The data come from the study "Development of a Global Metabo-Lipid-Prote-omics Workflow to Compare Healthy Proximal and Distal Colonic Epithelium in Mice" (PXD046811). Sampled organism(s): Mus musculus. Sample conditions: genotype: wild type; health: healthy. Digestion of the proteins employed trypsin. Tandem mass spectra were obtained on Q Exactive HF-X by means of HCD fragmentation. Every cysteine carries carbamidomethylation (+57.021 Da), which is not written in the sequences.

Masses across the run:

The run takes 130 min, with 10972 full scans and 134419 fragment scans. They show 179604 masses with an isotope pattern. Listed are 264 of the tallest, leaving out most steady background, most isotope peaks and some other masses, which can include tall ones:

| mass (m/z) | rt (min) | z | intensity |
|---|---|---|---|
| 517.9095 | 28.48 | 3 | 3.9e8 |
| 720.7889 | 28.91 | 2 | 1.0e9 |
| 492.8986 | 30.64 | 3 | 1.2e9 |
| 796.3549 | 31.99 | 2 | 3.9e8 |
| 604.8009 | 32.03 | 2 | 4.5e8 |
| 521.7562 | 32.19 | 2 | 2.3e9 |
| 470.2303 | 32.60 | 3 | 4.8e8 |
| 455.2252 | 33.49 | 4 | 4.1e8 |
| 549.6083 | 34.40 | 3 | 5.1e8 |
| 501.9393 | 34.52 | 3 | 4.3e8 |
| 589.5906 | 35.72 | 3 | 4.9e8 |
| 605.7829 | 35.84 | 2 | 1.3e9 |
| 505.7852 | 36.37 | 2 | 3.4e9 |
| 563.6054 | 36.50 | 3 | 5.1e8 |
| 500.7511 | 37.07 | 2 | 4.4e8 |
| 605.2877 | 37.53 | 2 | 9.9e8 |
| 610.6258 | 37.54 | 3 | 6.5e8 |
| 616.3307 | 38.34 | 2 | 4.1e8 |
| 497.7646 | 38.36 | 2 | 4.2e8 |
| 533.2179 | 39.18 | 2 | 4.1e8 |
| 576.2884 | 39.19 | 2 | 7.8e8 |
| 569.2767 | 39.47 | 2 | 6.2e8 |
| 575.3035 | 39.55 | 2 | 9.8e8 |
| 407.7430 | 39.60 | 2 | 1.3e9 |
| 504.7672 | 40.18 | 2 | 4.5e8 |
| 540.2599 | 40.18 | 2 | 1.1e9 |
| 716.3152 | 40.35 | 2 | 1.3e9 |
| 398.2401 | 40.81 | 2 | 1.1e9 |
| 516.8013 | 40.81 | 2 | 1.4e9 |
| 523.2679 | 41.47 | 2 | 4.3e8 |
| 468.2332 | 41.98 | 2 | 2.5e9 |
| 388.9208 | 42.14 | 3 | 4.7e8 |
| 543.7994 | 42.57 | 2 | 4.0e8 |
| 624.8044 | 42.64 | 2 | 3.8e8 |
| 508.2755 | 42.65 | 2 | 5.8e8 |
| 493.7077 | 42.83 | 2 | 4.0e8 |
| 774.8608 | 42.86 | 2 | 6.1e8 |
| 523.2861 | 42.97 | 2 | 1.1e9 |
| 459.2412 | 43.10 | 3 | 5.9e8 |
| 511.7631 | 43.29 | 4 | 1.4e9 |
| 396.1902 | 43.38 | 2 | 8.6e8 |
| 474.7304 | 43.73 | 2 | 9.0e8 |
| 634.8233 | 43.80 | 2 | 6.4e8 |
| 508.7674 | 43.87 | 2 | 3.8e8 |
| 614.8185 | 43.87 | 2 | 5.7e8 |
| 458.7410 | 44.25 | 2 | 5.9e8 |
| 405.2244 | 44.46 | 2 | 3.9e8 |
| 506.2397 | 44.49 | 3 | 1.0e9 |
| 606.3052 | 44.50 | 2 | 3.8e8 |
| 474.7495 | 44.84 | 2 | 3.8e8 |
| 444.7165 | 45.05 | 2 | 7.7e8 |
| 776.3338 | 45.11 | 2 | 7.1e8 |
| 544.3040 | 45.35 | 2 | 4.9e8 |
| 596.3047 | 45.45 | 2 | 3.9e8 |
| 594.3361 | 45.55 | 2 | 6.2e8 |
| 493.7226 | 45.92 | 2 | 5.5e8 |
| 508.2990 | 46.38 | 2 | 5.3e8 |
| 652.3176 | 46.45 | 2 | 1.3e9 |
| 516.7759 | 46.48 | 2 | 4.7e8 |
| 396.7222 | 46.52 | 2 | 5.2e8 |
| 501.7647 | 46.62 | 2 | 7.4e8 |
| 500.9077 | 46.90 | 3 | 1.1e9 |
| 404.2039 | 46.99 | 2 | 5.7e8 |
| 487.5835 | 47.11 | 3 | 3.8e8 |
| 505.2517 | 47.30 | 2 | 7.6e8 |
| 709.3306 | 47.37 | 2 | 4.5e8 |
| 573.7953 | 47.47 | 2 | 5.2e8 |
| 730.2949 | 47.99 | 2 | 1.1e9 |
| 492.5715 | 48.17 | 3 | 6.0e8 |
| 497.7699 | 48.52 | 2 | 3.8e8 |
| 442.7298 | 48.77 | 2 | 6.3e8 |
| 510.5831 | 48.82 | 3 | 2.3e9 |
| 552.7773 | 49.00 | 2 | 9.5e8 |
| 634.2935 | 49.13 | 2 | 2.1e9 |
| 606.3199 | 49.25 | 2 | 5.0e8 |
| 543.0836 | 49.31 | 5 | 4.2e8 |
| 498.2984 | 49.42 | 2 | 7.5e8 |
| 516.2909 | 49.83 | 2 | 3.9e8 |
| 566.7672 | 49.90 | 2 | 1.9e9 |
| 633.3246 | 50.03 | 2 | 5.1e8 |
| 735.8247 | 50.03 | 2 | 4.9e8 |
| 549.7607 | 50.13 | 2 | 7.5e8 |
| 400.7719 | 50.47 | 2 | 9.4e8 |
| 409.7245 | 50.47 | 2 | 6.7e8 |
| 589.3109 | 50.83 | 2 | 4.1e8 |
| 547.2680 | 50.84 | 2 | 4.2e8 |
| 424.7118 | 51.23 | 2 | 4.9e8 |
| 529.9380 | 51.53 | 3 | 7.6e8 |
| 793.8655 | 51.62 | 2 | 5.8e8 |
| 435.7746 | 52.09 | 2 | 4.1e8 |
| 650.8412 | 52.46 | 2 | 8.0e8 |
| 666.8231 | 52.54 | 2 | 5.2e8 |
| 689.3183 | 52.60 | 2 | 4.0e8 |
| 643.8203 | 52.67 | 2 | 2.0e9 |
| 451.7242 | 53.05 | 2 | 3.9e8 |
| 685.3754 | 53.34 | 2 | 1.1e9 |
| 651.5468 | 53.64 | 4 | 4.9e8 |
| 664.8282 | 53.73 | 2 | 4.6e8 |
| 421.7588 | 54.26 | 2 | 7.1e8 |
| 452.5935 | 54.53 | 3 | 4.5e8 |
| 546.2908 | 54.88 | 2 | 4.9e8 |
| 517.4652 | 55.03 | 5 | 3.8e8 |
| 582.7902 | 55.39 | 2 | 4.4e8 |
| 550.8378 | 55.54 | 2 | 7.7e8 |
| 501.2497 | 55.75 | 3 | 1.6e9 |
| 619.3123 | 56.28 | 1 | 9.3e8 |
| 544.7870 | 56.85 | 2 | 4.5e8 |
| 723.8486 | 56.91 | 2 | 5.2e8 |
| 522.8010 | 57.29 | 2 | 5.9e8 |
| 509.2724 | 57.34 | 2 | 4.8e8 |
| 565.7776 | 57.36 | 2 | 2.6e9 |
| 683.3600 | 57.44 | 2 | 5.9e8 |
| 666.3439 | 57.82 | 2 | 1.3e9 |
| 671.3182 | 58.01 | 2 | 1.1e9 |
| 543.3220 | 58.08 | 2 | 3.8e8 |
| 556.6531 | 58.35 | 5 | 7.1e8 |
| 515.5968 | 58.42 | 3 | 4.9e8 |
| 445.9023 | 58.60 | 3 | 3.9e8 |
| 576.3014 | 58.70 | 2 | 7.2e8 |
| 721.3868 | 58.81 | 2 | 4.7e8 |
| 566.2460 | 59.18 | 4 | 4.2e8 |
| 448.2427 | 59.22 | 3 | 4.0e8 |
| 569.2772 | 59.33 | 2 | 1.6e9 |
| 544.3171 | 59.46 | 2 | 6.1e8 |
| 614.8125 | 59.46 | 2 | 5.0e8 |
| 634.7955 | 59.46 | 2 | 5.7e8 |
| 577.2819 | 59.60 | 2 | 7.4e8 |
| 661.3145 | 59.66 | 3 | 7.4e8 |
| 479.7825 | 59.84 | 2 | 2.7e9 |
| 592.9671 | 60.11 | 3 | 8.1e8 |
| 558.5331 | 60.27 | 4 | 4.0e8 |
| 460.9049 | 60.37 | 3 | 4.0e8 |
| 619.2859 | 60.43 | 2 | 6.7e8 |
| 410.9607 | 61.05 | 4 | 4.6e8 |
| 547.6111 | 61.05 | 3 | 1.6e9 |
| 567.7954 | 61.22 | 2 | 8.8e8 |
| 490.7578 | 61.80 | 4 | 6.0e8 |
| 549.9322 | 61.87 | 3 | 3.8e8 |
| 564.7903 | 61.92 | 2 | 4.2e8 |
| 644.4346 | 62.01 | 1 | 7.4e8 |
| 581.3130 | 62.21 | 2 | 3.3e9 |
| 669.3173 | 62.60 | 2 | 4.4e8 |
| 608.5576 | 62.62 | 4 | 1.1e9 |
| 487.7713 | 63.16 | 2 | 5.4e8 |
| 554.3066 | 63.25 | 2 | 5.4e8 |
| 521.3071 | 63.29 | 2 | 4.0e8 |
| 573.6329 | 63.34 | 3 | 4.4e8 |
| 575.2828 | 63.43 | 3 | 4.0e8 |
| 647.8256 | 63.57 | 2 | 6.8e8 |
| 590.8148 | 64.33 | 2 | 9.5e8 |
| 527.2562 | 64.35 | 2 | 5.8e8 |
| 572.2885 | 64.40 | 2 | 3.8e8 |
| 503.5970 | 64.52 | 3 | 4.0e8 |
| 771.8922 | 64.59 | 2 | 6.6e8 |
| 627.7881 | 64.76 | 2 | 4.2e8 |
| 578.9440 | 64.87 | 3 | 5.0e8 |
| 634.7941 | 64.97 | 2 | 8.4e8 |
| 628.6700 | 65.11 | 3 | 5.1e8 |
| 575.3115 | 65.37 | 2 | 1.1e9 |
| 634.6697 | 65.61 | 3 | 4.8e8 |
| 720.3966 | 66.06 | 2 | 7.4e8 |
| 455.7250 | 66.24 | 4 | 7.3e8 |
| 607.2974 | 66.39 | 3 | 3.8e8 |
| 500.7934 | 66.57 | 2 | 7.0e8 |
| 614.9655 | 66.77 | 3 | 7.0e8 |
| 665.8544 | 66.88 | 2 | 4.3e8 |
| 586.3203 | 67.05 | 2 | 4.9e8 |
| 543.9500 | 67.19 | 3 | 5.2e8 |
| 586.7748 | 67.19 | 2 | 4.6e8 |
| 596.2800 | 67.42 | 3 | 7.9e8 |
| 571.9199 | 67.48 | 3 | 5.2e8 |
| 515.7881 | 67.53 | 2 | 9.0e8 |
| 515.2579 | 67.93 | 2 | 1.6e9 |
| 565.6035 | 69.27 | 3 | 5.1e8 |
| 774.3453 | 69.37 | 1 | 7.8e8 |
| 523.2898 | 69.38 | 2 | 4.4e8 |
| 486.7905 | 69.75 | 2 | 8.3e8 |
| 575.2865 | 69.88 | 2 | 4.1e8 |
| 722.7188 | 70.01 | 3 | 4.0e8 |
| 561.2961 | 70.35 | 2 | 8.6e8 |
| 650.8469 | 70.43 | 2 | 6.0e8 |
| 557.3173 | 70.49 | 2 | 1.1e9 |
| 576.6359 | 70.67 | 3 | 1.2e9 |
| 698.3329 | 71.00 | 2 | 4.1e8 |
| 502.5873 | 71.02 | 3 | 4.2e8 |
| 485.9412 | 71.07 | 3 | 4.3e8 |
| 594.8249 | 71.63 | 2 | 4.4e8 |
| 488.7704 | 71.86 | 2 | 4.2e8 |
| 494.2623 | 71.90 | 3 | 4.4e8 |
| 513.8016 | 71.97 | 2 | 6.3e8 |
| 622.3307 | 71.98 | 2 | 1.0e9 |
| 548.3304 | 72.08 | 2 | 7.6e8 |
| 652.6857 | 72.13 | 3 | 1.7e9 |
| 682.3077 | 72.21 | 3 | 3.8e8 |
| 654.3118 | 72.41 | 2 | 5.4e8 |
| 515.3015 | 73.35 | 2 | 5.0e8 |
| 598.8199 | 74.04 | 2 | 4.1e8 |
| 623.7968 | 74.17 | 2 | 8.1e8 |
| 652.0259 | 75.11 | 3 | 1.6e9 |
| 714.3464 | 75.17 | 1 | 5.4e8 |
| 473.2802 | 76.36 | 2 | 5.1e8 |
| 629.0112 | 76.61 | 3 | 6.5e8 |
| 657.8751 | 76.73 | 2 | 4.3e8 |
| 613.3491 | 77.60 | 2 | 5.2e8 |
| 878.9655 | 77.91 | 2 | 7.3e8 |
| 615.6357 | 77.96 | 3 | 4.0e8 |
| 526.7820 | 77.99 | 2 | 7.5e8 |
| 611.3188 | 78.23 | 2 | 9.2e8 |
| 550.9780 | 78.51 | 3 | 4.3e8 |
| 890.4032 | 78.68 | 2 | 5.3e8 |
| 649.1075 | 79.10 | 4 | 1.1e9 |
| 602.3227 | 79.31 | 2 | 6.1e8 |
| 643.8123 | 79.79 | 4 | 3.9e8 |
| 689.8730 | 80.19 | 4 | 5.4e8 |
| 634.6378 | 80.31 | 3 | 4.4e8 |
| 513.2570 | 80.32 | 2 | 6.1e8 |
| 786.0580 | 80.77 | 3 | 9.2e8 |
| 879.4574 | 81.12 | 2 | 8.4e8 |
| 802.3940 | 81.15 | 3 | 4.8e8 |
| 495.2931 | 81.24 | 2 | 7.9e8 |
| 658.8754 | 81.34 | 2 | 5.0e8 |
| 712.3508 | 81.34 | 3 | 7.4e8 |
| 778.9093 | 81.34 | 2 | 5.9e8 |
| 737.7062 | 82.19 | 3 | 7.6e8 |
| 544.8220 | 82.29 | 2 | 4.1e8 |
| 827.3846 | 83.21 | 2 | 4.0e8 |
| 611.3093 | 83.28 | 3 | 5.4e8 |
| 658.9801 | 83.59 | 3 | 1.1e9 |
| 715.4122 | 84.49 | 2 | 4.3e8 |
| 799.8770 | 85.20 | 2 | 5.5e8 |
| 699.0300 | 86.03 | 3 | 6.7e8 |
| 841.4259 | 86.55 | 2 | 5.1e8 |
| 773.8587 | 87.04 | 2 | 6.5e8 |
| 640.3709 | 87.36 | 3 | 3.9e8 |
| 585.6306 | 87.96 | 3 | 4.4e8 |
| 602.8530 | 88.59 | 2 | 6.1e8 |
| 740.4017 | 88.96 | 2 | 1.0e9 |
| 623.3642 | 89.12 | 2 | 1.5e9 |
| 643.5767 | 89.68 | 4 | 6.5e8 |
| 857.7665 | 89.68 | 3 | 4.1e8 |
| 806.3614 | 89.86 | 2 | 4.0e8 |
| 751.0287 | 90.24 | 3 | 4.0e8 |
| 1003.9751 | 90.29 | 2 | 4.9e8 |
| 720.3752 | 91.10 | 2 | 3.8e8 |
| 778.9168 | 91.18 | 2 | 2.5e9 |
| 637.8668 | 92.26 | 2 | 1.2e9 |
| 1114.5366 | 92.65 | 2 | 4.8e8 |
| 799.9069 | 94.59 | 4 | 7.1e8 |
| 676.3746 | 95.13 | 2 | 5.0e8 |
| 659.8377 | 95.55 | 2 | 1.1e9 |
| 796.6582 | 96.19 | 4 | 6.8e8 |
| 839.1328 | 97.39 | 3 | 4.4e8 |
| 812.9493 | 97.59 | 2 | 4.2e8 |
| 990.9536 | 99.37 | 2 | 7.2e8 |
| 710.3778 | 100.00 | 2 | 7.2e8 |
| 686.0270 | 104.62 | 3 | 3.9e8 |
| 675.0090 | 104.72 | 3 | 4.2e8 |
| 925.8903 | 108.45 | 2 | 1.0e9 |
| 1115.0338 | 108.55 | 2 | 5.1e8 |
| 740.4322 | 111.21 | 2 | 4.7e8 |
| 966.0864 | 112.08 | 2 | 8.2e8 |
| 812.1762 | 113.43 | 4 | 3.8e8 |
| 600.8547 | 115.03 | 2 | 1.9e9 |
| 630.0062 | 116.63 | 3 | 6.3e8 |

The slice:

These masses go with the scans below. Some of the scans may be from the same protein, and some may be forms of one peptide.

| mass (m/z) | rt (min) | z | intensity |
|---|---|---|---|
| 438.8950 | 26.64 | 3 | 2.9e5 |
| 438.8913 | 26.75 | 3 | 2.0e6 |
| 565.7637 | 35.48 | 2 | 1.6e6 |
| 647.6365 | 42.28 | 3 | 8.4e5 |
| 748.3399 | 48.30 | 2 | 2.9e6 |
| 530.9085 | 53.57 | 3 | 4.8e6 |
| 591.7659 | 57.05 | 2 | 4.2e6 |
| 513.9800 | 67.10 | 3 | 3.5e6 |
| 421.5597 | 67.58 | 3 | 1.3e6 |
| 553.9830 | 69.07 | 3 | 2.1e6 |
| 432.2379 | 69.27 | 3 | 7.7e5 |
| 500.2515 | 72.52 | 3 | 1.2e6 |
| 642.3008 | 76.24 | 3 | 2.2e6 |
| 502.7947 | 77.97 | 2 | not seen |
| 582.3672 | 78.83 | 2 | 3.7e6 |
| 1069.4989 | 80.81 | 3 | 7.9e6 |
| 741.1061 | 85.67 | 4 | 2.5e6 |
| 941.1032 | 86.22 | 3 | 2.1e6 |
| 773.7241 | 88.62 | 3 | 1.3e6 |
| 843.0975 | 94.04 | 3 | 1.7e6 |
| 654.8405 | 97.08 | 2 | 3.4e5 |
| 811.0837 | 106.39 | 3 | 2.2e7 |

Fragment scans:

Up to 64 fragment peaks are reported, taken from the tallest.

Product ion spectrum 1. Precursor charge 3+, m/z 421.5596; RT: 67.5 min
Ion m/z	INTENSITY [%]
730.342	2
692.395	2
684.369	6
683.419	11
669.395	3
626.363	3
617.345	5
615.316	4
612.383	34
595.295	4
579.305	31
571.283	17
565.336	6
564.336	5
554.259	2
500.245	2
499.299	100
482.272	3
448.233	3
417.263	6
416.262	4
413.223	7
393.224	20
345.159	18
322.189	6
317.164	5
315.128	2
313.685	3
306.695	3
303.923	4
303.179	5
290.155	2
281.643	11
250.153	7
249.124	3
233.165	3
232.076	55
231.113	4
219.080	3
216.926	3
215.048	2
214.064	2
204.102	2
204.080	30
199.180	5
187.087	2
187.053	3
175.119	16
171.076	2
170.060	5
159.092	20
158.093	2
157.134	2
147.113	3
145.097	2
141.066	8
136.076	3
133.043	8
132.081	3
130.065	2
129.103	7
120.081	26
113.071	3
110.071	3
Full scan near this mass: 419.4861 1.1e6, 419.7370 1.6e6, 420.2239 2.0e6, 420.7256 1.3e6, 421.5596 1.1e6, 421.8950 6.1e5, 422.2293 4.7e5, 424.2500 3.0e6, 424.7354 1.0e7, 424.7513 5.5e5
Peak identities: 175.119 y1 +R, 322.189 y2 +F, 393.224 y3 +A, 579.305 y4 +W, 290.155 y4^2+, 692.395 y5 +I, 500.245 b5, 571.283 b6 +A, 684.369 b7 +I, 158.093 y1-17, 281.643 y4-17^2+, 120.081 b2-18^2+, 554.259 b6-17, 315.128 internal QGE, 159.092 immonium W
Suggested sequence: KQGEGAIWAFR
Match confidence: firm

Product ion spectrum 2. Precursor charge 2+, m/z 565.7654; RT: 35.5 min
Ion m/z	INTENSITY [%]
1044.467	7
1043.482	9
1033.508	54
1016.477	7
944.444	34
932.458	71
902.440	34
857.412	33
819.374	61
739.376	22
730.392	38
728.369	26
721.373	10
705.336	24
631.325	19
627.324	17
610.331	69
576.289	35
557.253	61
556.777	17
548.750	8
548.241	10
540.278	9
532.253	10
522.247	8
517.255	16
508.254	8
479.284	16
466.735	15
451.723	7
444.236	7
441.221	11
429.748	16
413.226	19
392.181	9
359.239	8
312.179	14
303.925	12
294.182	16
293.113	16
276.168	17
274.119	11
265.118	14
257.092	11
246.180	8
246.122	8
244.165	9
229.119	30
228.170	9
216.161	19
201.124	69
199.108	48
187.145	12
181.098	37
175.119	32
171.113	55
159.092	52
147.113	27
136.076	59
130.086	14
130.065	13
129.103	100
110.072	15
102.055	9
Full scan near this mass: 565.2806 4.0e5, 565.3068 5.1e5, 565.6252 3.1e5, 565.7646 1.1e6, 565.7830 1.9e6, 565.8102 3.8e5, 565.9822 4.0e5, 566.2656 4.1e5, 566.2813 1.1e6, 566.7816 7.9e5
Peak identities: 175.119 y1 +R, 312.179 y2 +H, 441.221 y3 +E, 627.324 y5 +SV, 728.369 y6 +T, 857.412 y7 +E, 944.444 y8 +S, 274.119 b2 +WS, 246.122 a2, 557.253 precursor-17^2+, 102.055 immonium E, 110.072 immonium H, 159.092 immonium W
Suggested sequence: WSETSVEHR
Match confidence: firm

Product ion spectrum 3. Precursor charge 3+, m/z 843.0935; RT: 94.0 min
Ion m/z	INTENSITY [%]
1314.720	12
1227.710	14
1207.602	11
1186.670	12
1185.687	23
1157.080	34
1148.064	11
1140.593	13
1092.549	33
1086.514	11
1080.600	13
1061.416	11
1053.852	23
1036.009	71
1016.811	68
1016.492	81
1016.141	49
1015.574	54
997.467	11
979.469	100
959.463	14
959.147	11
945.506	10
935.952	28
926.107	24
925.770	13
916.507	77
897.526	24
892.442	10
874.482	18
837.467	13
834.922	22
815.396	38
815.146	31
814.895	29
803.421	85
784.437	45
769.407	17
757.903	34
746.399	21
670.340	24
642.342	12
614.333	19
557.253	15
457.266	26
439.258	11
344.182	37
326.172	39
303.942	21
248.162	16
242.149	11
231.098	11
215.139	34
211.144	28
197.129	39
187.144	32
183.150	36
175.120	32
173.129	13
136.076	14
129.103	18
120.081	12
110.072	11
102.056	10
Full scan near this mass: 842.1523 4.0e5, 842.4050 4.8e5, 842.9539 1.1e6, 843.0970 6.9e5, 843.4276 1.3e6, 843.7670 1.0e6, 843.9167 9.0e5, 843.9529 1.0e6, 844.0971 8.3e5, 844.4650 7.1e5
Peak identities: 175.120 y1 +R, 614.333 y4 +YYL, 784.437 y6 +GL, 897.526 y7 +L, 834.922 y13^2+, 892.442 y14^2+ +D, 935.952 y15^2+ +S, 979.469 y16^2+ +S, 1036.009 y17^2+ +L, 1092.549 y18^2+ +L, 1157.080 y19^2+ +E, 1207.602 y20^2+ +T, 215.139 b2 +LT, 344.182 b3 +E, 457.266 b4 +L, 1148.064 y19-18^2+, 197.129 b2-18, 326.172 b3-18, 439.258 b4-18, 187.144 a2, 102.056 immonium E, 136.076 immonium Y
Suggested sequence: LTELLSSDRQEDQDLGLYYLR
Match confidence: firm

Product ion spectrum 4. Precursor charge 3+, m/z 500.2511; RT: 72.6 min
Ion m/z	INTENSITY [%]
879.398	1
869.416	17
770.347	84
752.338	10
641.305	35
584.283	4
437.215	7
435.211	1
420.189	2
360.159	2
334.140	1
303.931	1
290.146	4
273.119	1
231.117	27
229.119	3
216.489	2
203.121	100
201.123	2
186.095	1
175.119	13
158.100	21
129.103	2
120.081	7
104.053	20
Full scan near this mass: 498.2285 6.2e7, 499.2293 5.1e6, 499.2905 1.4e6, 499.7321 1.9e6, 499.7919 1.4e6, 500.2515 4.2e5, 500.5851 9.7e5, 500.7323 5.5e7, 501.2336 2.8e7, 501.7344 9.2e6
Peak identities: 175.119 y1 +R, 104.053 immonium M, 120.081 immonium F
Suggested sequence: LFSMKDDNYIPR
Match confidence: tentative
Probably co-isolated: MVEGFFDR (2+, m/z 500.73): 231.117 b2, 290.146 y2, 360.159 b3, 437.215 y3, 584.283 y4, 641.305 y5, 770.347 y6, 869.416 y7

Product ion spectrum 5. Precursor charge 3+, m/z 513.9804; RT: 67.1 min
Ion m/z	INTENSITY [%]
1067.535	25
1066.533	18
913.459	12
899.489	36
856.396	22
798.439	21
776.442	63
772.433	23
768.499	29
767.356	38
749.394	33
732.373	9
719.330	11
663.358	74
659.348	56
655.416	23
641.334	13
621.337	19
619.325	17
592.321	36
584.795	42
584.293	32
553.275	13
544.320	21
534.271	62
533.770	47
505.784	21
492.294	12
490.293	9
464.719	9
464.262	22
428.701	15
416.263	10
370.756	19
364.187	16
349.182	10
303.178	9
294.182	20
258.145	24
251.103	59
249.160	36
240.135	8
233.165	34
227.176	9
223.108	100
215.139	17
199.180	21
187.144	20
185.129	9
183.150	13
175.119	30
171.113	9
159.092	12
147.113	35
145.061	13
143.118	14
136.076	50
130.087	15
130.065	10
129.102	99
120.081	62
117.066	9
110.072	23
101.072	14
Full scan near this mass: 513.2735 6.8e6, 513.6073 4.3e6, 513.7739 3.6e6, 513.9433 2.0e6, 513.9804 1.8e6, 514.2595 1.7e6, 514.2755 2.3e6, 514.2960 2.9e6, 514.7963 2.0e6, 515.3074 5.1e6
Peak identities: 175.119 y1 +R, 303.178 y2 +Q, 416.263 y3 +I, 544.320 y4 +Q, 659.348 y5 +D, 772.433 y6 +I, 129.102 b2^2+ +KK, 655.416 b6, 768.499 b7 +L, 641.334 y5-18, 490.293 b9-17^2+, 101.072 immonium Q
Suggested sequence: KKIDGLLIDQIQR
Match confidence: firm

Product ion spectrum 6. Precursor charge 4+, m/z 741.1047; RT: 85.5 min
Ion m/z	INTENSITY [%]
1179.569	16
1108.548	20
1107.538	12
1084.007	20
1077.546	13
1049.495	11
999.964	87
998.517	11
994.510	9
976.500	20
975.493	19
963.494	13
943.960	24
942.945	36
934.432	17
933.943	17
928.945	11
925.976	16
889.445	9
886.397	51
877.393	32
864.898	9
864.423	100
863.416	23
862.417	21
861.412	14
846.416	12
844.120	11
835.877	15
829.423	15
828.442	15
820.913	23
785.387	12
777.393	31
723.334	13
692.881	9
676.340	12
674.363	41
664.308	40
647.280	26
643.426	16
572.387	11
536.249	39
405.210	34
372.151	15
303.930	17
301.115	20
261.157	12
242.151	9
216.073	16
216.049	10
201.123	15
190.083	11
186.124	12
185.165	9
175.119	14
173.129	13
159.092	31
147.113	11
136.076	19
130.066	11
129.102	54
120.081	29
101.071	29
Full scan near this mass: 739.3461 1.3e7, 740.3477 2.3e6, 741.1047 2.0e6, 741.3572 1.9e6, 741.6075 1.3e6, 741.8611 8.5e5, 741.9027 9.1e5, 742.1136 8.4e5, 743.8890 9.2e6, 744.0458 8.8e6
Peak identities: 147.113 y1 +K, 261.157 y2 +N, 405.210 y4 +GS, 536.249 y5 +M, 664.308 y6 +Q, 777.393 y7 +L, 864.423 y8 +S, 963.494 y9 +V, 1077.546 y10 +N, 674.363 b5, 828.442 b7 +PG, 835.877 b14^2+, 886.397 b15^2+ +T, 942.945 b16^2+ +L, 999.964 b17^2+ +N, 1049.495 b18^2+ +V, 129.102 y1-18, 647.280 y6-17, 846.416 y8-18, 877.393 b15-18^2+, 933.943 b16-18^2+, 934.432 b16-17^2+, 1084.007 b19-18^2+, 173.129 internal SL-28, 201.123 internal SL, 242.151 internal QI, 101.071 immonium Q, 120.081 immonium F
Suggested sequence: RQIFEPGLGMEHCDTLNVSLQMGSNK
Match confidence: firm

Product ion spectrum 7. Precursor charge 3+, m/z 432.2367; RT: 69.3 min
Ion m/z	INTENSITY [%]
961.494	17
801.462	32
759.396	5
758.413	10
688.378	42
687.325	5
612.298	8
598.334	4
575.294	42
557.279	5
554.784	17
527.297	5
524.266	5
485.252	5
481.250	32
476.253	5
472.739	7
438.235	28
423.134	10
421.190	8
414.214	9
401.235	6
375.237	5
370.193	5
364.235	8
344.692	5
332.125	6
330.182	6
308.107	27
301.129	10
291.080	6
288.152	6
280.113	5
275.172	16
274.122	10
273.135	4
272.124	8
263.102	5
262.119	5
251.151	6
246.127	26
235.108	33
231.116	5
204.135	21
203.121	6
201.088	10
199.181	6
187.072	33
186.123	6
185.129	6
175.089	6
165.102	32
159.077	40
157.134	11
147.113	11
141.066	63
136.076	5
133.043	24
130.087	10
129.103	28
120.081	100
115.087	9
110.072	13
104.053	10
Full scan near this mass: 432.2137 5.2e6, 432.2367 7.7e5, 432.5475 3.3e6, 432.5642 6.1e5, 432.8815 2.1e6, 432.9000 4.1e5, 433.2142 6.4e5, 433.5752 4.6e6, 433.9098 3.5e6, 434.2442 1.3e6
Peak identities: 147.113 y1 +K, 554.784 y9^2+, 472.739 b8^2+, 129.103 y1-18, 130.087 y1-17, 104.053 immonium M, 120.081 immonium F
Suggested sequence: VSMELVREGFK
Match confidence: tentative
Also possible: ADSVANKLGSFGK isolated at M+1 (speculative)

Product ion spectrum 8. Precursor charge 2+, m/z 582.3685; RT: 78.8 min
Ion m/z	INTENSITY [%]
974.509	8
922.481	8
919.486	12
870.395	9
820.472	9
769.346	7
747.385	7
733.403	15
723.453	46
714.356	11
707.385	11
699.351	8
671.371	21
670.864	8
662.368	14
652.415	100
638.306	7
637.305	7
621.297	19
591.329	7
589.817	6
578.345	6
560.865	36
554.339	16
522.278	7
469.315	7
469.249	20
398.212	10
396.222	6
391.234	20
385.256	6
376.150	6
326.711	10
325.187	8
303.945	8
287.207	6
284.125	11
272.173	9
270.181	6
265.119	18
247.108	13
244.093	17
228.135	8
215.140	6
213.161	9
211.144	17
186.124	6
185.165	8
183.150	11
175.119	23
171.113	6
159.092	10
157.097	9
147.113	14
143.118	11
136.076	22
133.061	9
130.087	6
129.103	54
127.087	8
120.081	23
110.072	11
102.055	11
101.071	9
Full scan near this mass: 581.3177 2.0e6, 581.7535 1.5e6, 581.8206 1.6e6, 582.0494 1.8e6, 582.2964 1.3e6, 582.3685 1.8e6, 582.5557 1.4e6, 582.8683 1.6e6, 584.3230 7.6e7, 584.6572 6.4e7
Peak identities: 147.113 y1 +K, 554.339 y4 +LFF, 391.234 y6^2+ +RA, 171.113 b2 +LG, 270.181 b3 +V, 129.103 y1-18, 130.087 y1-17, 143.118 a2, 120.081 immonium F
Suggested sequence: LGVLRALFFK
Match confidence: good
Probably co-isolated: DQWAAAMTLR (2+, m/z 581.79): 175.119 y1, 244.093 b2, 591.329 y5, 662.368 y6, 733.403 y7, 919.486 y8

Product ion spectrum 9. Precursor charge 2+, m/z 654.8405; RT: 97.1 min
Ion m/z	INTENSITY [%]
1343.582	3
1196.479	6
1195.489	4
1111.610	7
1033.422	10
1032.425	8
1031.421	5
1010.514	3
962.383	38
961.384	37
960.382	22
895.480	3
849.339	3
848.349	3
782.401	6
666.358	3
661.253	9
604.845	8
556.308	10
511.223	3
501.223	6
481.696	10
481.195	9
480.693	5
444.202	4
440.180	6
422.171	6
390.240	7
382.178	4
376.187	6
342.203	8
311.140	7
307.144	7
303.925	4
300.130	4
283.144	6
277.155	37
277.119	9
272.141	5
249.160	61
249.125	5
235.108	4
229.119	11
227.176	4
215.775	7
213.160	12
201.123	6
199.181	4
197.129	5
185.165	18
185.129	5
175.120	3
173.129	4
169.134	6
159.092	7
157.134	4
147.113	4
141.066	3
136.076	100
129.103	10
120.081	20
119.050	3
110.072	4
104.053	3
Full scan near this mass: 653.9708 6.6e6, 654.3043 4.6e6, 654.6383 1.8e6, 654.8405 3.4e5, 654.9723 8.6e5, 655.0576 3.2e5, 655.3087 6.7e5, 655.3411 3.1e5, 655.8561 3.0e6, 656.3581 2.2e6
Peak identities: 147.113 y1 +K, 129.103 y1-18, 120.081 immonium F
Suggested sequence: FLSLTEEDLNK
Match confidence: tentative

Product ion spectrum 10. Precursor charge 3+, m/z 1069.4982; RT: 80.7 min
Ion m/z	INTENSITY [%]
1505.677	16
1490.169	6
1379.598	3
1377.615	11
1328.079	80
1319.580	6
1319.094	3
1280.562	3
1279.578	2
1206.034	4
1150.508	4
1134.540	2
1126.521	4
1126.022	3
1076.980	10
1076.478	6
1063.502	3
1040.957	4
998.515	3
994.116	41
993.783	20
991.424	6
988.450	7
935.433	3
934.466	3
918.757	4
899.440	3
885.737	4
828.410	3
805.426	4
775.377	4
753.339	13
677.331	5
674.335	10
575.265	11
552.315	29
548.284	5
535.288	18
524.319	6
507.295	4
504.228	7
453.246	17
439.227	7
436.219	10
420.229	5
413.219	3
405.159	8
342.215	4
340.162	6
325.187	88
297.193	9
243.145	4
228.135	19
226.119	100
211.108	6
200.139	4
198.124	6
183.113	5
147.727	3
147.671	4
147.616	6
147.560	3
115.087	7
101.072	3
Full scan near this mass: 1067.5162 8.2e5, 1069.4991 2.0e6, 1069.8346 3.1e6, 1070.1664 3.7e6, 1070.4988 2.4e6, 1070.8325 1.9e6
Peak identities: 420.229 y3 +CLK, 548.284 y4 +Q, 677.331 y5 +E, 805.426 y6 +K, 934.466 y7 +E, 1063.502 y8 +E, 1134.540 y9 +A, 1505.677 y12 +PCN, 753.339 y12^2+, 991.424 y16^2+, 1040.957 y17^2+ +V, 1076.478 y18^2+ +A, 1126.022 y19^2+ +V, 1206.034 y20^2+ +C, 1279.578 y21^2+ +F, 1328.079 y22^2+ +P, 1377.615 y23^2+ +V, 1490.169 y25^2+ +PQ, 993.783 y25^3+, 228.135 b2 +LN, 325.187 b3 +P, 453.246 b4 +Q, 552.315 b5 +V, 1319.094 y22-18^2+, 1319.580 y22-17^2+, 211.108 b2-17, 436.219 b4-17, 535.288 b5-17, 200.139 a2, 297.193 a3, 524.319 a5, 198.124 internal PQ-28, 226.119 internal PQ, 340.162 internal NPQ, 405.159 internal PFC, 439.227 internal NPQV, 504.228 internal VPFC, 575.265 internal PFCVA, 674.335 internal PFCVAV, 101.072 immonium Q, 994.116 y25^3+ M+1, 1076.980 y18^2+ M+1, 1126.521 y19^2+ M+1
Suggested sequence: LNPQVPFCVAVTCSQPCNAEEKEQCLK
Match confidence: firm

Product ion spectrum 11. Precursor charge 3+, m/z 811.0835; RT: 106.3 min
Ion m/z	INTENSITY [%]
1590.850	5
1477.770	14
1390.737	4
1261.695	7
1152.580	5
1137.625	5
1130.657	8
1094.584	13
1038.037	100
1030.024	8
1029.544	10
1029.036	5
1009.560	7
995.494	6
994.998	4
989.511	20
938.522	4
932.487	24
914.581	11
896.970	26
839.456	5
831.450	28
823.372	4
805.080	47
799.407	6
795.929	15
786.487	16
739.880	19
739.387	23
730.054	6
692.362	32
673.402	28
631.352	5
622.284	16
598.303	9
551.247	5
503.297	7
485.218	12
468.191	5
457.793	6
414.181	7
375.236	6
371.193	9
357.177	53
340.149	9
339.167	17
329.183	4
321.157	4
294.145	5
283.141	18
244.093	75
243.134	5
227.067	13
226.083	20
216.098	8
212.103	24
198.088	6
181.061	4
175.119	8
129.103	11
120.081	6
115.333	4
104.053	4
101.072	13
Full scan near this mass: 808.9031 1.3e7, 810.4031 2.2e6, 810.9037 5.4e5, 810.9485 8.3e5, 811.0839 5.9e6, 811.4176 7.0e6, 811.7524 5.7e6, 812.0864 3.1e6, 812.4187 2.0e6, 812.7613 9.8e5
Peak identities: 175.119 y1 +R, 375.236 y3 +SL, 503.297 y4 +Q, 673.402 y6 +GL, 786.487 y7 +L, 914.581 y8 +K, 457.793 y8^2+, 1130.657 y10 +TD, 1261.695 y11 +M, 631.352 y11^2+, 1390.737 y12 +E, 1477.770 y13 +S, 739.387 y13^2+, 1590.850 y14 +I, 795.929 y14^2+, 831.450 y15^2+ +A, 896.970 y16^2+ +M, 932.487 y17^2+ +A, 989.511 y18^2+ +N, 1038.037 y19^2+ +P, 692.362 y19^3+, 1094.584 y20^2+ +L, 730.054 y20^3+, 244.093 b2 +QD, 357.177 b3 +L, 1029.036 y19-18^2+, 226.083 b2-18, 227.067 b2-17, 339.167 b3-18, 340.149 b3-17, 551.247 b5-17, 622.284 b6-17, 101.072 a1, 216.098 a2, 329.183 a3, 805.080 precursor-18^3+, 212.103 internal PN, 283.141 internal PNA, 414.181 internal PNAM, 485.218 internal PNAMA, 598.303 internal PNAMAI, 104.053 immonium M, 1029.544 y19-18^2+ M+1
Suggested sequence: QDLPNAMAISEMTDKLGLQSLR
Match confidence: firm

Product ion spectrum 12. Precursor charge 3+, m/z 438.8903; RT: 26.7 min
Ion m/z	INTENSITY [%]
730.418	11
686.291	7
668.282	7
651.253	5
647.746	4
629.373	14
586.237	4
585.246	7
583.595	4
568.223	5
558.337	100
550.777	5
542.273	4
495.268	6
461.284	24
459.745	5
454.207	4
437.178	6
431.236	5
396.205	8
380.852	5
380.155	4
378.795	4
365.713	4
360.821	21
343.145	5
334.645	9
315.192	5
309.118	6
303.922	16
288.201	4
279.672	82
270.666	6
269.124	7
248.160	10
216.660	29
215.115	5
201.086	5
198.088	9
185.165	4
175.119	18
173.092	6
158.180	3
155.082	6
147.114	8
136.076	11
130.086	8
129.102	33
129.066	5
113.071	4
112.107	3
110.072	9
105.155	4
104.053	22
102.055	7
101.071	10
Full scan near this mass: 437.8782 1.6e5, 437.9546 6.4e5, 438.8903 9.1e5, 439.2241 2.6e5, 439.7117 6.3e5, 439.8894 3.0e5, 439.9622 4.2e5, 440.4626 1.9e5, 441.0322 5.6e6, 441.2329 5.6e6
Peak identities: 175.119 y1 +R, 461.284 y4 +GTK, 558.337 y5 +P, 279.672 y5^2+, 629.373 y6 +A, 315.192 y6^2+, 730.418 y7 +T, 365.713 y7^2+, 431.236 y8^2+ +M, 459.745 y9^2+ +G, 495.268 y10^2+ +A, 396.205 y12^3+ +S(-18.01)Q, 129.066 b2 +GA, 198.088 b3 +S(-18.01), 454.207 b6 +QAG, 585.246 b7 +M, 686.291 b8 +T, 270.666 y5-18^2+, 550.777 y11-17^2+, 309.118 b4-17, 380.155 b5-17, 437.178 b6-17, 568.223 b7-17, 668.282 b8-18, 101.071 a2, 155.082 internal PG, 173.092 internal TA, 269.124 internal AS(-18.01)Q, 104.053 immonium M
Suggested sequence: GAS(-18.01)QAGMTAPGTKR
Match confidence: good

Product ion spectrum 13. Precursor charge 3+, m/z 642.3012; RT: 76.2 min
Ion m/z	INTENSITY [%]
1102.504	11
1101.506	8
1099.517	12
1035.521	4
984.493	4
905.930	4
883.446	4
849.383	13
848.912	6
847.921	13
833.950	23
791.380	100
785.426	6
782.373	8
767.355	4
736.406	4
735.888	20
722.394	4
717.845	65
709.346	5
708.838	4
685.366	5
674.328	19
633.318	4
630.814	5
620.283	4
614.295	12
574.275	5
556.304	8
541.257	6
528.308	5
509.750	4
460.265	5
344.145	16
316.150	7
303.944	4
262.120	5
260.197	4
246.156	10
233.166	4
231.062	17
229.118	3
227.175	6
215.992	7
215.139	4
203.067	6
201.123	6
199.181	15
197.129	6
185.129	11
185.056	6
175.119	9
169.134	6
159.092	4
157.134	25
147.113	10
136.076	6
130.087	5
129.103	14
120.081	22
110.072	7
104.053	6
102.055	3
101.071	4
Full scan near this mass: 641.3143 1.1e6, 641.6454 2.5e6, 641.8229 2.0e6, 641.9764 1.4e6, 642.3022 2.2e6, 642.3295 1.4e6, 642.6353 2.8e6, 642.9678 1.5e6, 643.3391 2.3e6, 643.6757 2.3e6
Peak identities: 175.119 y1 +R, 460.265 y3 +RE, 509.750 y8^2+, 574.275 y9^2+ +E, 630.814 y10^2+ +L, 674.328 y11^2+ +S, 717.845 y12^2+ +S, 791.380 y13^2+ +F, 847.921 y14^2+ +I, 231.062 b2 +DD, 344.145 b3 +I, 708.838 y12-18^2+, 782.373 y13-18^2+, 203.067 a2, 316.150 a3, 201.123 internal SL, 229.118 internal DI, 102.055 immonium E, 120.081 immonium F
Suggested sequence: DDIFSSLEEEGKDRER
Match confidence: firm

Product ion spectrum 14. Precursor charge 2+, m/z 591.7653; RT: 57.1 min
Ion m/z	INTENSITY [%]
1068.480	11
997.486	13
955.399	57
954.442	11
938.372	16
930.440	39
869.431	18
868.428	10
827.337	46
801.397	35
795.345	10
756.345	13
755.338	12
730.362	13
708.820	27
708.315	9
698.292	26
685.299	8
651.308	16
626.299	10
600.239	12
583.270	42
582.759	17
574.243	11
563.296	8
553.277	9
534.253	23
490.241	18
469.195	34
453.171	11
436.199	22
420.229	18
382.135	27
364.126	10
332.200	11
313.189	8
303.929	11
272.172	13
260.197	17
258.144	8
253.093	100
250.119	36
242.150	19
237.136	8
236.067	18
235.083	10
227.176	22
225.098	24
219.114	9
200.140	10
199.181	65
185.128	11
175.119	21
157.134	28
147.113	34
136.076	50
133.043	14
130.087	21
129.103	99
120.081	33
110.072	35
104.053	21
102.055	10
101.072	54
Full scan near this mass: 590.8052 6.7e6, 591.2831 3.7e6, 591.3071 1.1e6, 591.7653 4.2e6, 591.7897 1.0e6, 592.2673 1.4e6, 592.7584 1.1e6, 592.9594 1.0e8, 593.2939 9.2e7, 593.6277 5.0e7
Peak identities: 147.113 y1 +K, 260.197 y2 +L, 420.229 y3 +C, 730.362 y5 +FY, 801.397 y6 +A, 930.440 y7 +E, 534.253 y8^2+ +H, 253.093 b2 +DH, 382.135 b3 +E, 453.171 b4 +A, 600.239 b5 +F, 129.103 y1-18, 130.087 y1-17, 235.083 b2-18, 364.126 b3-18, 225.098 a2, 582.759 precursor-18^2+, 102.055 immonium E, 110.072 immonium H, 120.081 immonium F, 133.043 immonium C(cam), 136.076 immonium Y
Suggested sequence: DHEAFYCLK
Match confidence: firm

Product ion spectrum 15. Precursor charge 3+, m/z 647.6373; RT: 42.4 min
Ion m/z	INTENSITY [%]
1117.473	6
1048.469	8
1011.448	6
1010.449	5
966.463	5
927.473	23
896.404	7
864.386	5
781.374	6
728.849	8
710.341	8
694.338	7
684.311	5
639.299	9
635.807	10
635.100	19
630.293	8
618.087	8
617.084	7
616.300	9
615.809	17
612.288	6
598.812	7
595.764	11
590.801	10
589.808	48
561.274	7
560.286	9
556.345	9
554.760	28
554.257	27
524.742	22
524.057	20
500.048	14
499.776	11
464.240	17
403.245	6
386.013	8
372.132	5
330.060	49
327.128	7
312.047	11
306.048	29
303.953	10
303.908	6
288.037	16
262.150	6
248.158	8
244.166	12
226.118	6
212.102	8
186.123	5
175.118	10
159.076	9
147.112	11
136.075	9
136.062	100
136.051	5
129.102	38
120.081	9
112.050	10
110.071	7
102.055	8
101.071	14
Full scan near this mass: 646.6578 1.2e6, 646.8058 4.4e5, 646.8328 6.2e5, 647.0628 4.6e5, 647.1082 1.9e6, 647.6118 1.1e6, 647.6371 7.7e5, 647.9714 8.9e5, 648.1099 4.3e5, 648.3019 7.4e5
Peak identities: 147.112 y1 +K, 244.166 y2 +P, 556.345 y5 +PSK, 927.473 y8 +PCN, 464.240 y8^2+, 635.807 y12^2+, 728.849 y13^2+ +W, 561.274 y15^3+ +PQ, 129.102 y1-18, 101.071 immonium Q
Suggested sequence: SDGPQWSAGQPCNPSKPK
Match confidence: good

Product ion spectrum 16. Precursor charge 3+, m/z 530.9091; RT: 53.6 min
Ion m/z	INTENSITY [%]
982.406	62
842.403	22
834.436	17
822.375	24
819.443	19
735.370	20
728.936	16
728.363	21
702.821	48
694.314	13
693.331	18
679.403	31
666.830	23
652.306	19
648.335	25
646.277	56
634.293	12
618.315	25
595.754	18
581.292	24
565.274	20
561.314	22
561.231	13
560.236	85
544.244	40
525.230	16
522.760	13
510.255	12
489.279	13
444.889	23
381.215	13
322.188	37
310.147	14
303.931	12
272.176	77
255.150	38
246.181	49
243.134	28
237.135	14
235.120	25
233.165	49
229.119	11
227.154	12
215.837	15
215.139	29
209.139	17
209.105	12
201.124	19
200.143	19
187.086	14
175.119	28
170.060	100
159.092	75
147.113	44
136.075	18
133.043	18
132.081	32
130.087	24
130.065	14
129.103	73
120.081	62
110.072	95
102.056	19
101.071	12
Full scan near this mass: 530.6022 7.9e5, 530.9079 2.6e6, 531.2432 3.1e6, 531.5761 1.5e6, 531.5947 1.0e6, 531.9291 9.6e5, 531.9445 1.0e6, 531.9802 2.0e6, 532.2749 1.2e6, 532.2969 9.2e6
Peak identities: 175.119 y1 +R, 322.188 y2 +F, 565.274 y4 +NE, 693.331 y5 +Q, 822.375 y6 +E, 982.406 y7 +C, 560.236 y8^2+ +H, 595.754 y9^2+ +A, 646.277 y10^2+ +T, 702.821 y11^2+ +I, 694.314 y11-17^2+, 272.176 a2, 525.230 precursor-17^3+, 101.071 immonium Q, 102.056 immonium E, 110.072 immonium H, 120.081 immonium F, 133.043 immonium C(cam), 159.092 immonium W
Suggested sequence: WITAHCEQNEFR
Match confidence: firm
Probably co-isolated: KHPDSSVNFAEFSK (3+, m/z 531.59): 147.113 y1, 381.215 y3, 510.255 y4, 581.292 y5, 652.306 b6, 728.363 y6, 842.403 y7

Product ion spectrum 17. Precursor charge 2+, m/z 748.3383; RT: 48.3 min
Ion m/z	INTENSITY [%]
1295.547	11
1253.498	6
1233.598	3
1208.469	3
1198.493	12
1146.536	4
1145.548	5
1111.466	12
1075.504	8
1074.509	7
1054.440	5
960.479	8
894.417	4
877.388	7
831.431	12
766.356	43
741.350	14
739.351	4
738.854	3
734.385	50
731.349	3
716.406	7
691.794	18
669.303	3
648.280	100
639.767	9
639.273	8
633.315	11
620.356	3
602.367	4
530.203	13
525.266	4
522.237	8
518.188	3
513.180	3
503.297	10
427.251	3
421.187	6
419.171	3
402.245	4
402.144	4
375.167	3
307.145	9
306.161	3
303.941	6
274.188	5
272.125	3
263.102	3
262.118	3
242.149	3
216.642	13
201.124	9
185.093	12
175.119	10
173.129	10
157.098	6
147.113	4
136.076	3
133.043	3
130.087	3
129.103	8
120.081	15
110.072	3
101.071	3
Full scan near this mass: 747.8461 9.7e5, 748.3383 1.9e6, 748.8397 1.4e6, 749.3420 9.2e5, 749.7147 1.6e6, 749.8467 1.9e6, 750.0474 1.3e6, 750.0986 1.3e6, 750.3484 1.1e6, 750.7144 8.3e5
Peak identities: 147.113 y1 +K, 307.145 y2 +C, 421.187 y3 +N, 522.237 y4 +T, 669.303 y5 +F, 766.356 y6 +P, 894.417 y7 +Q, 1054.440 y8 +C, 1111.466 y9 +G, 1198.493 y10 +S, 1295.547 y11 +P, 648.280 y11^2+, 691.794 y12^2+ +S, 201.124 b2 +IS, 1075.504 b10, 129.103 y1-18, 130.087 y1-17, 375.167 y6-17^2+, 877.388 y7-17, 639.273 y11-18^2+, 639.767 y11-17^2+, 173.129 a2, 157.098 internal SP-28, 185.093 internal SP, 272.125 internal SPS, 402.144 internal PSGC, 530.203 internal PSGCQ, 101.071 immonium Q, 120.081 immonium F, 133.043 immonium C(cam)
Suggested sequence: ISPSGCQPFTNCK
Match confidence: firm

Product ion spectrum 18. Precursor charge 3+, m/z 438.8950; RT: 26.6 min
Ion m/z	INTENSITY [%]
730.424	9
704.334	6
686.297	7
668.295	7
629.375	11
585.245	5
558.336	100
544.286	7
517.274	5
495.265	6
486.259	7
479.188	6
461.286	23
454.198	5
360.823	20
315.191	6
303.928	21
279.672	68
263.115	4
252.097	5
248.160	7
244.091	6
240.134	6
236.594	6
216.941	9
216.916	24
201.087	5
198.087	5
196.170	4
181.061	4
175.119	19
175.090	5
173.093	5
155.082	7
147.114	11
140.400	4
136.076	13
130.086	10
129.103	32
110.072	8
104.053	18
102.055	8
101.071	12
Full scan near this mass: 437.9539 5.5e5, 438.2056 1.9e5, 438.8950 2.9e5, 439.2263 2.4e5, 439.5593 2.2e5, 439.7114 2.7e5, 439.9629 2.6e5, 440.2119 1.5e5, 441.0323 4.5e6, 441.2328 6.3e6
The same precursor as scan 12 and at about the same time. Shared peaks include that scan's y1, y4, y5, y5^2+, y6, y6^2+, y7 and y10^2+.
Peak identities: 175.119 y1 +R, 461.286 y4 +GTK, 558.336 y5 +P, 279.672 y5^2+, 629.375 y6 +A, 315.191 y6^2+, 730.424 y7 +T, 495.265 y10^2+ +AGM, 198.087 b3 +GAS(-18.01), 454.198 b6 +QAG, 585.245 b7 +M, 686.297 b8 +T, 486.259 y10-18^2+, 668.295 b8-18, 101.071 a2, 155.082 internal PG, 173.093 internal TA, 104.053 immonium M
Suggested sequence: GAS(-18.01)QAGMTAPGTKR
Match confidence: fair

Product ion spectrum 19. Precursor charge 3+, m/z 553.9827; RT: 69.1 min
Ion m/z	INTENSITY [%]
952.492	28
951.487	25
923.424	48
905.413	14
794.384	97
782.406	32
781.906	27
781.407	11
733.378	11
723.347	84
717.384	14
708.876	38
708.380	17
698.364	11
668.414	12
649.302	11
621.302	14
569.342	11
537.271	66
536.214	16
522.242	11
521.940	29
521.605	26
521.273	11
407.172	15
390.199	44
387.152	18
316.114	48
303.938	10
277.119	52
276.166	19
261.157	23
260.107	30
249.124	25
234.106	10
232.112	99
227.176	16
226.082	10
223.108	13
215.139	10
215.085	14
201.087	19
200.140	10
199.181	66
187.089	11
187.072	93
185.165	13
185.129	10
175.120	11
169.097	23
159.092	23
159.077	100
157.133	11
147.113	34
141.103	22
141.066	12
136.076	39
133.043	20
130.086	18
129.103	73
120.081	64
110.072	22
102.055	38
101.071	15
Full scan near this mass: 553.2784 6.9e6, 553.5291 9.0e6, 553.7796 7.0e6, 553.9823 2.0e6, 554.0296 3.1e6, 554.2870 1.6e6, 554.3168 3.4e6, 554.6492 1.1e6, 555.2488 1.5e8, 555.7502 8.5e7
Peak identities: 147.113 y1 +K, 717.384 y12^2+, 227.176 b2 +LI, 129.103 y1-18, 130.086 y1-17, 708.380 y12-18^2+, 708.876 y12-17^2+, 199.181 a2, 101.071 immonium Q, 110.072 immonium H, 120.081 immonium F
Suggested sequence: LIQNSPNLHVFHLK
Match confidence: tentative

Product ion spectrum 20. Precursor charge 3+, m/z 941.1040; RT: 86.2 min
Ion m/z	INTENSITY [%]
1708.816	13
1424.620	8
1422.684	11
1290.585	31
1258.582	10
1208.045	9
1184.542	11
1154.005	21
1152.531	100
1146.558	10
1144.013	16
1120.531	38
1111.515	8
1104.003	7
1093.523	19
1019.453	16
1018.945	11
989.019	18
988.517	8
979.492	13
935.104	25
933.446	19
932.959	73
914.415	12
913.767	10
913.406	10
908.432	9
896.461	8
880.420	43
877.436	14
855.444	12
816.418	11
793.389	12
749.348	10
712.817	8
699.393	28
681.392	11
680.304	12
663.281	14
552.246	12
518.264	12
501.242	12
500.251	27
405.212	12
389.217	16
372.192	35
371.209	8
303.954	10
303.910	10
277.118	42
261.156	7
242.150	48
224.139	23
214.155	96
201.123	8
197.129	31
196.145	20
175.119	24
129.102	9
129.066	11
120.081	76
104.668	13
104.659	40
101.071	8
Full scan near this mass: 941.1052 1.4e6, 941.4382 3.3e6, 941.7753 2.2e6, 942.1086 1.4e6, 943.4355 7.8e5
Peak identities: 261.156 y2 +NK, 405.212 y4 +GS, 552.246 y5 +M(+15.99), 680.304 y6 +Q, 793.389 y7 +L, 880.420 y8 +S, 979.492 y9 +V, 1093.523 y10 +N, 1422.684 y13 +DTL, 1018.945 y18^2+, 1104.003 y20^2+ +GL, 1152.531 y21^2+ +P, 1290.585 y23^2+ +FE, 242.150 b2 +QI, 389.217 b3 +F, 518.264 b4 +E, 129.102 y1-18, 663.281 y6-17, 816.418 y8-64, 1120.531 y21-64^2+, 1144.013 y21-17^2+, 1208.045 y22-18^2+, 1258.582 y23-64^2+, 224.139 b2-18, 371.209 b3-18, 372.192 b3-17, 500.251 b4-18, 501.242 b4-17, 913.406 b16-17^2+, 101.071 a1, 214.155 a2, 935.104 precursor-18^3+, 201.123 internal SL, 277.118 internal FE, 120.081 immonium F, 1019.453 y18^2+ M+1
Suggested sequence: QIFEPGLGMEHCDTLNVSLQM(+15.99)GSNK
Match confidence: firm

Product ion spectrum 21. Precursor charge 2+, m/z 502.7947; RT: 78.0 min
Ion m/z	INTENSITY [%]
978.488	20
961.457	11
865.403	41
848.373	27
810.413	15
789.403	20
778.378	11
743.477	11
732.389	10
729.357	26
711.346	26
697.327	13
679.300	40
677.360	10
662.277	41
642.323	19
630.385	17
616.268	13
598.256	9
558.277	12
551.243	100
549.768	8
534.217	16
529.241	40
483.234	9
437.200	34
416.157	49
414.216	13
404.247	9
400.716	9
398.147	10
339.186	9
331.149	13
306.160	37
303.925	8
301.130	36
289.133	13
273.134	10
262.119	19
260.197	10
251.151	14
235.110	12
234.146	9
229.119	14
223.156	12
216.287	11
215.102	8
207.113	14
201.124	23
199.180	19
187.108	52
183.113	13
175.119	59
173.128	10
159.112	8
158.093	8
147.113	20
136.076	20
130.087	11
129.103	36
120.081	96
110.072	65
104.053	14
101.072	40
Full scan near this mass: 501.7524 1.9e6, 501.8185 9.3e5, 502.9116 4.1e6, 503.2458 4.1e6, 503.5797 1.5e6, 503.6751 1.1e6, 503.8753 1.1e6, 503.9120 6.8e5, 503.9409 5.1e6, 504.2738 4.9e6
Peak identities: 147.113 y1 +K, 630.385 y6, 743.477 y7 +I, 262.119 b2 +FN, 129.103 y1-18, 130.087 y1-17, 414.216 b4-18, 642.323 b6-18, 120.081 immonium F
Suggested sequence: FNIGVEVVK
Match confidence: good
Probably co-isolated: LDYHISVQNMMR (3+, m/z 502.91): 175.119 y1, 229.119 b2, 306.160 y2, 437.200 y3, 529.241 b4, 551.243 y4, 679.300 y5, 729.357 b6, 865.403 y7, 978.488 y8

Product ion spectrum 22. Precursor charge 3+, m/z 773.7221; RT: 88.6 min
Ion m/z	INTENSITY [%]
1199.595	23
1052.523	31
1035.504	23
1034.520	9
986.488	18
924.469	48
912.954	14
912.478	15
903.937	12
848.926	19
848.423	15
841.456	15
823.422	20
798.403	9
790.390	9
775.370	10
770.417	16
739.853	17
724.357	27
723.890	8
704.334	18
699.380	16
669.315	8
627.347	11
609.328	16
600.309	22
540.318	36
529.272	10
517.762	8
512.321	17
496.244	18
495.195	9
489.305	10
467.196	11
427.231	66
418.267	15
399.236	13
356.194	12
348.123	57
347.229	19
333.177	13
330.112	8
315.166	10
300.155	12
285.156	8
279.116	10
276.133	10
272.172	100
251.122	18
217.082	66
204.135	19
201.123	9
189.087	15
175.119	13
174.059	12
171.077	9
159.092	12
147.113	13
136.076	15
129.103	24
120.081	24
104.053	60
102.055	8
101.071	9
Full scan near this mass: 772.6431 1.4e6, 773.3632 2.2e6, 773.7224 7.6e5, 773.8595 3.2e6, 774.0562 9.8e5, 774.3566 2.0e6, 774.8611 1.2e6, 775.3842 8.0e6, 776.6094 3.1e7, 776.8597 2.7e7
Peak identities: 175.119 y1 +R, 272.172 y2 +P, 529.272 y5 +AAD, 600.309 y6 +A, 699.380 y7 +V, 770.417 y8 +A, 841.456 y9 +A, 174.059 b1 +(+42.01)-M, 704.334 b13^2+, 739.853 b14^2+ +A, 775.370 b15^2+ +A, 285.156 internal AAAA, 315.166 internal KDA, 102.055 immonium E, 104.053 immonium M
Suggested sequence: (+42.01)-MEPLHKDAETAAAAAAVAAADPR
Match confidence: good
Probably co-isolated: TDMFQTVDLYEGK (2+, m/z 773.86): 147.113 y1, 204.135 y2, 217.082 b2, 333.177 y3, 348.123 b3, 495.195 b4, 496.244 y4, 609.328 y5, 724.357 y6, 823.422 y7, 924.469 y8, 1052.523 y9, 1199.595 y10

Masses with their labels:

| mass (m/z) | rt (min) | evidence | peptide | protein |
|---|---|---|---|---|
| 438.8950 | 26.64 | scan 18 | GAS(-18.01)QAGMTAPGTKR (uncertain) | Cnn1, if the peptide is right |
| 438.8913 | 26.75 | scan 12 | GAS(-18.01)QAGMTAPGTKR | Cnn1 |
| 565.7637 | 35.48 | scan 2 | WSETSVEHR | Tm9sf1 |
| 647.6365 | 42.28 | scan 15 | SDGPQWSAGQPCNPSKPK | Spats2l |
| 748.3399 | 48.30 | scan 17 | ISPSGCQPFTNCK | Trim31 |
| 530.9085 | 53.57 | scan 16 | WITAHCEQNEFR | Nxpe2 |
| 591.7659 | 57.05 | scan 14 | DHEAFYCLK | Nxpe2 |
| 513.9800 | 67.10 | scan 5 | KKIDGLLIDQIQR | Mrps22 |
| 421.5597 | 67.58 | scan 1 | KQGEGAIWAFR | Trim31 |
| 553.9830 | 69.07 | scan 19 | LIQNSPNLHVFHLK (uncertain) | Naip1 (or a close relative), if the peptide is right |
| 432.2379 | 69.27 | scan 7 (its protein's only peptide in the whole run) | VSMELVREGFK (uncertain) | A1bg, if the peptide is right (rests on one peptide) |
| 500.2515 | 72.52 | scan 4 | LFSMKDDNYIPR (uncertain) | Nxpe2, if the peptide is right |
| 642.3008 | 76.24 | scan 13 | DDIFSSLEEEGKDRER | Emd |
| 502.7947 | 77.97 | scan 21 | FNIGVEVVK | Nxpe2 |
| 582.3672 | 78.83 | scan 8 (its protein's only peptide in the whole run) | LGVLRALFFK | Tsc2 (rests on one peptide) |
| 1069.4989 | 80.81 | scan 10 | LNPQVPFCVAVTCSQPCNAEEKEQCLK | Muc13 |
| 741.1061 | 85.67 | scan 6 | RQIFEPGLGMEHCDTLNVSLQMGSNK | Cnn1 |
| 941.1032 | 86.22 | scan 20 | QIFEPGLGMEHCDTLNVSLQM(+15.99)GSNK | Cnn1 |
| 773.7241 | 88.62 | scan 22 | (+42.01)-MEPLHKDAETAAAAAAVAAADPR | Stum |
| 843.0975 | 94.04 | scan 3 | LTELLSSDRQEDQDLGLYYLR | Naip1 (or a close relative) |
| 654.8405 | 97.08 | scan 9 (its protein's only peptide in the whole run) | FLSLTEEDLNK (uncertain) | Zcchc14, if the peptide is right (rests on one peptide) |
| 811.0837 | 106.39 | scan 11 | QDLPNAMAISEMTDKLGLQSLR | Arf4 |

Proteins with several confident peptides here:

- Scans 1 and 17: 2 peptides of E3 ubiquitin-protein ligase TRIM31 (Trim31, Q8R0K2). These scans cover residues 160-170 and 433-445 of its 507 residues.
- Scans 6, 12 and 20: 3 peptides of Calponin-1 (Cnn1, Q08091). These scans cover residues 213-251 of its 297 residues. Scan 18 may belong here too.
- Scans 14, 16 and 21: 3 peptides of NXPE family member 2 (Nxpe2, Q3U095). These scans cover residues 248-256, 289-297 and 335-346 of its 558 residues. Scan 4 may belong here too.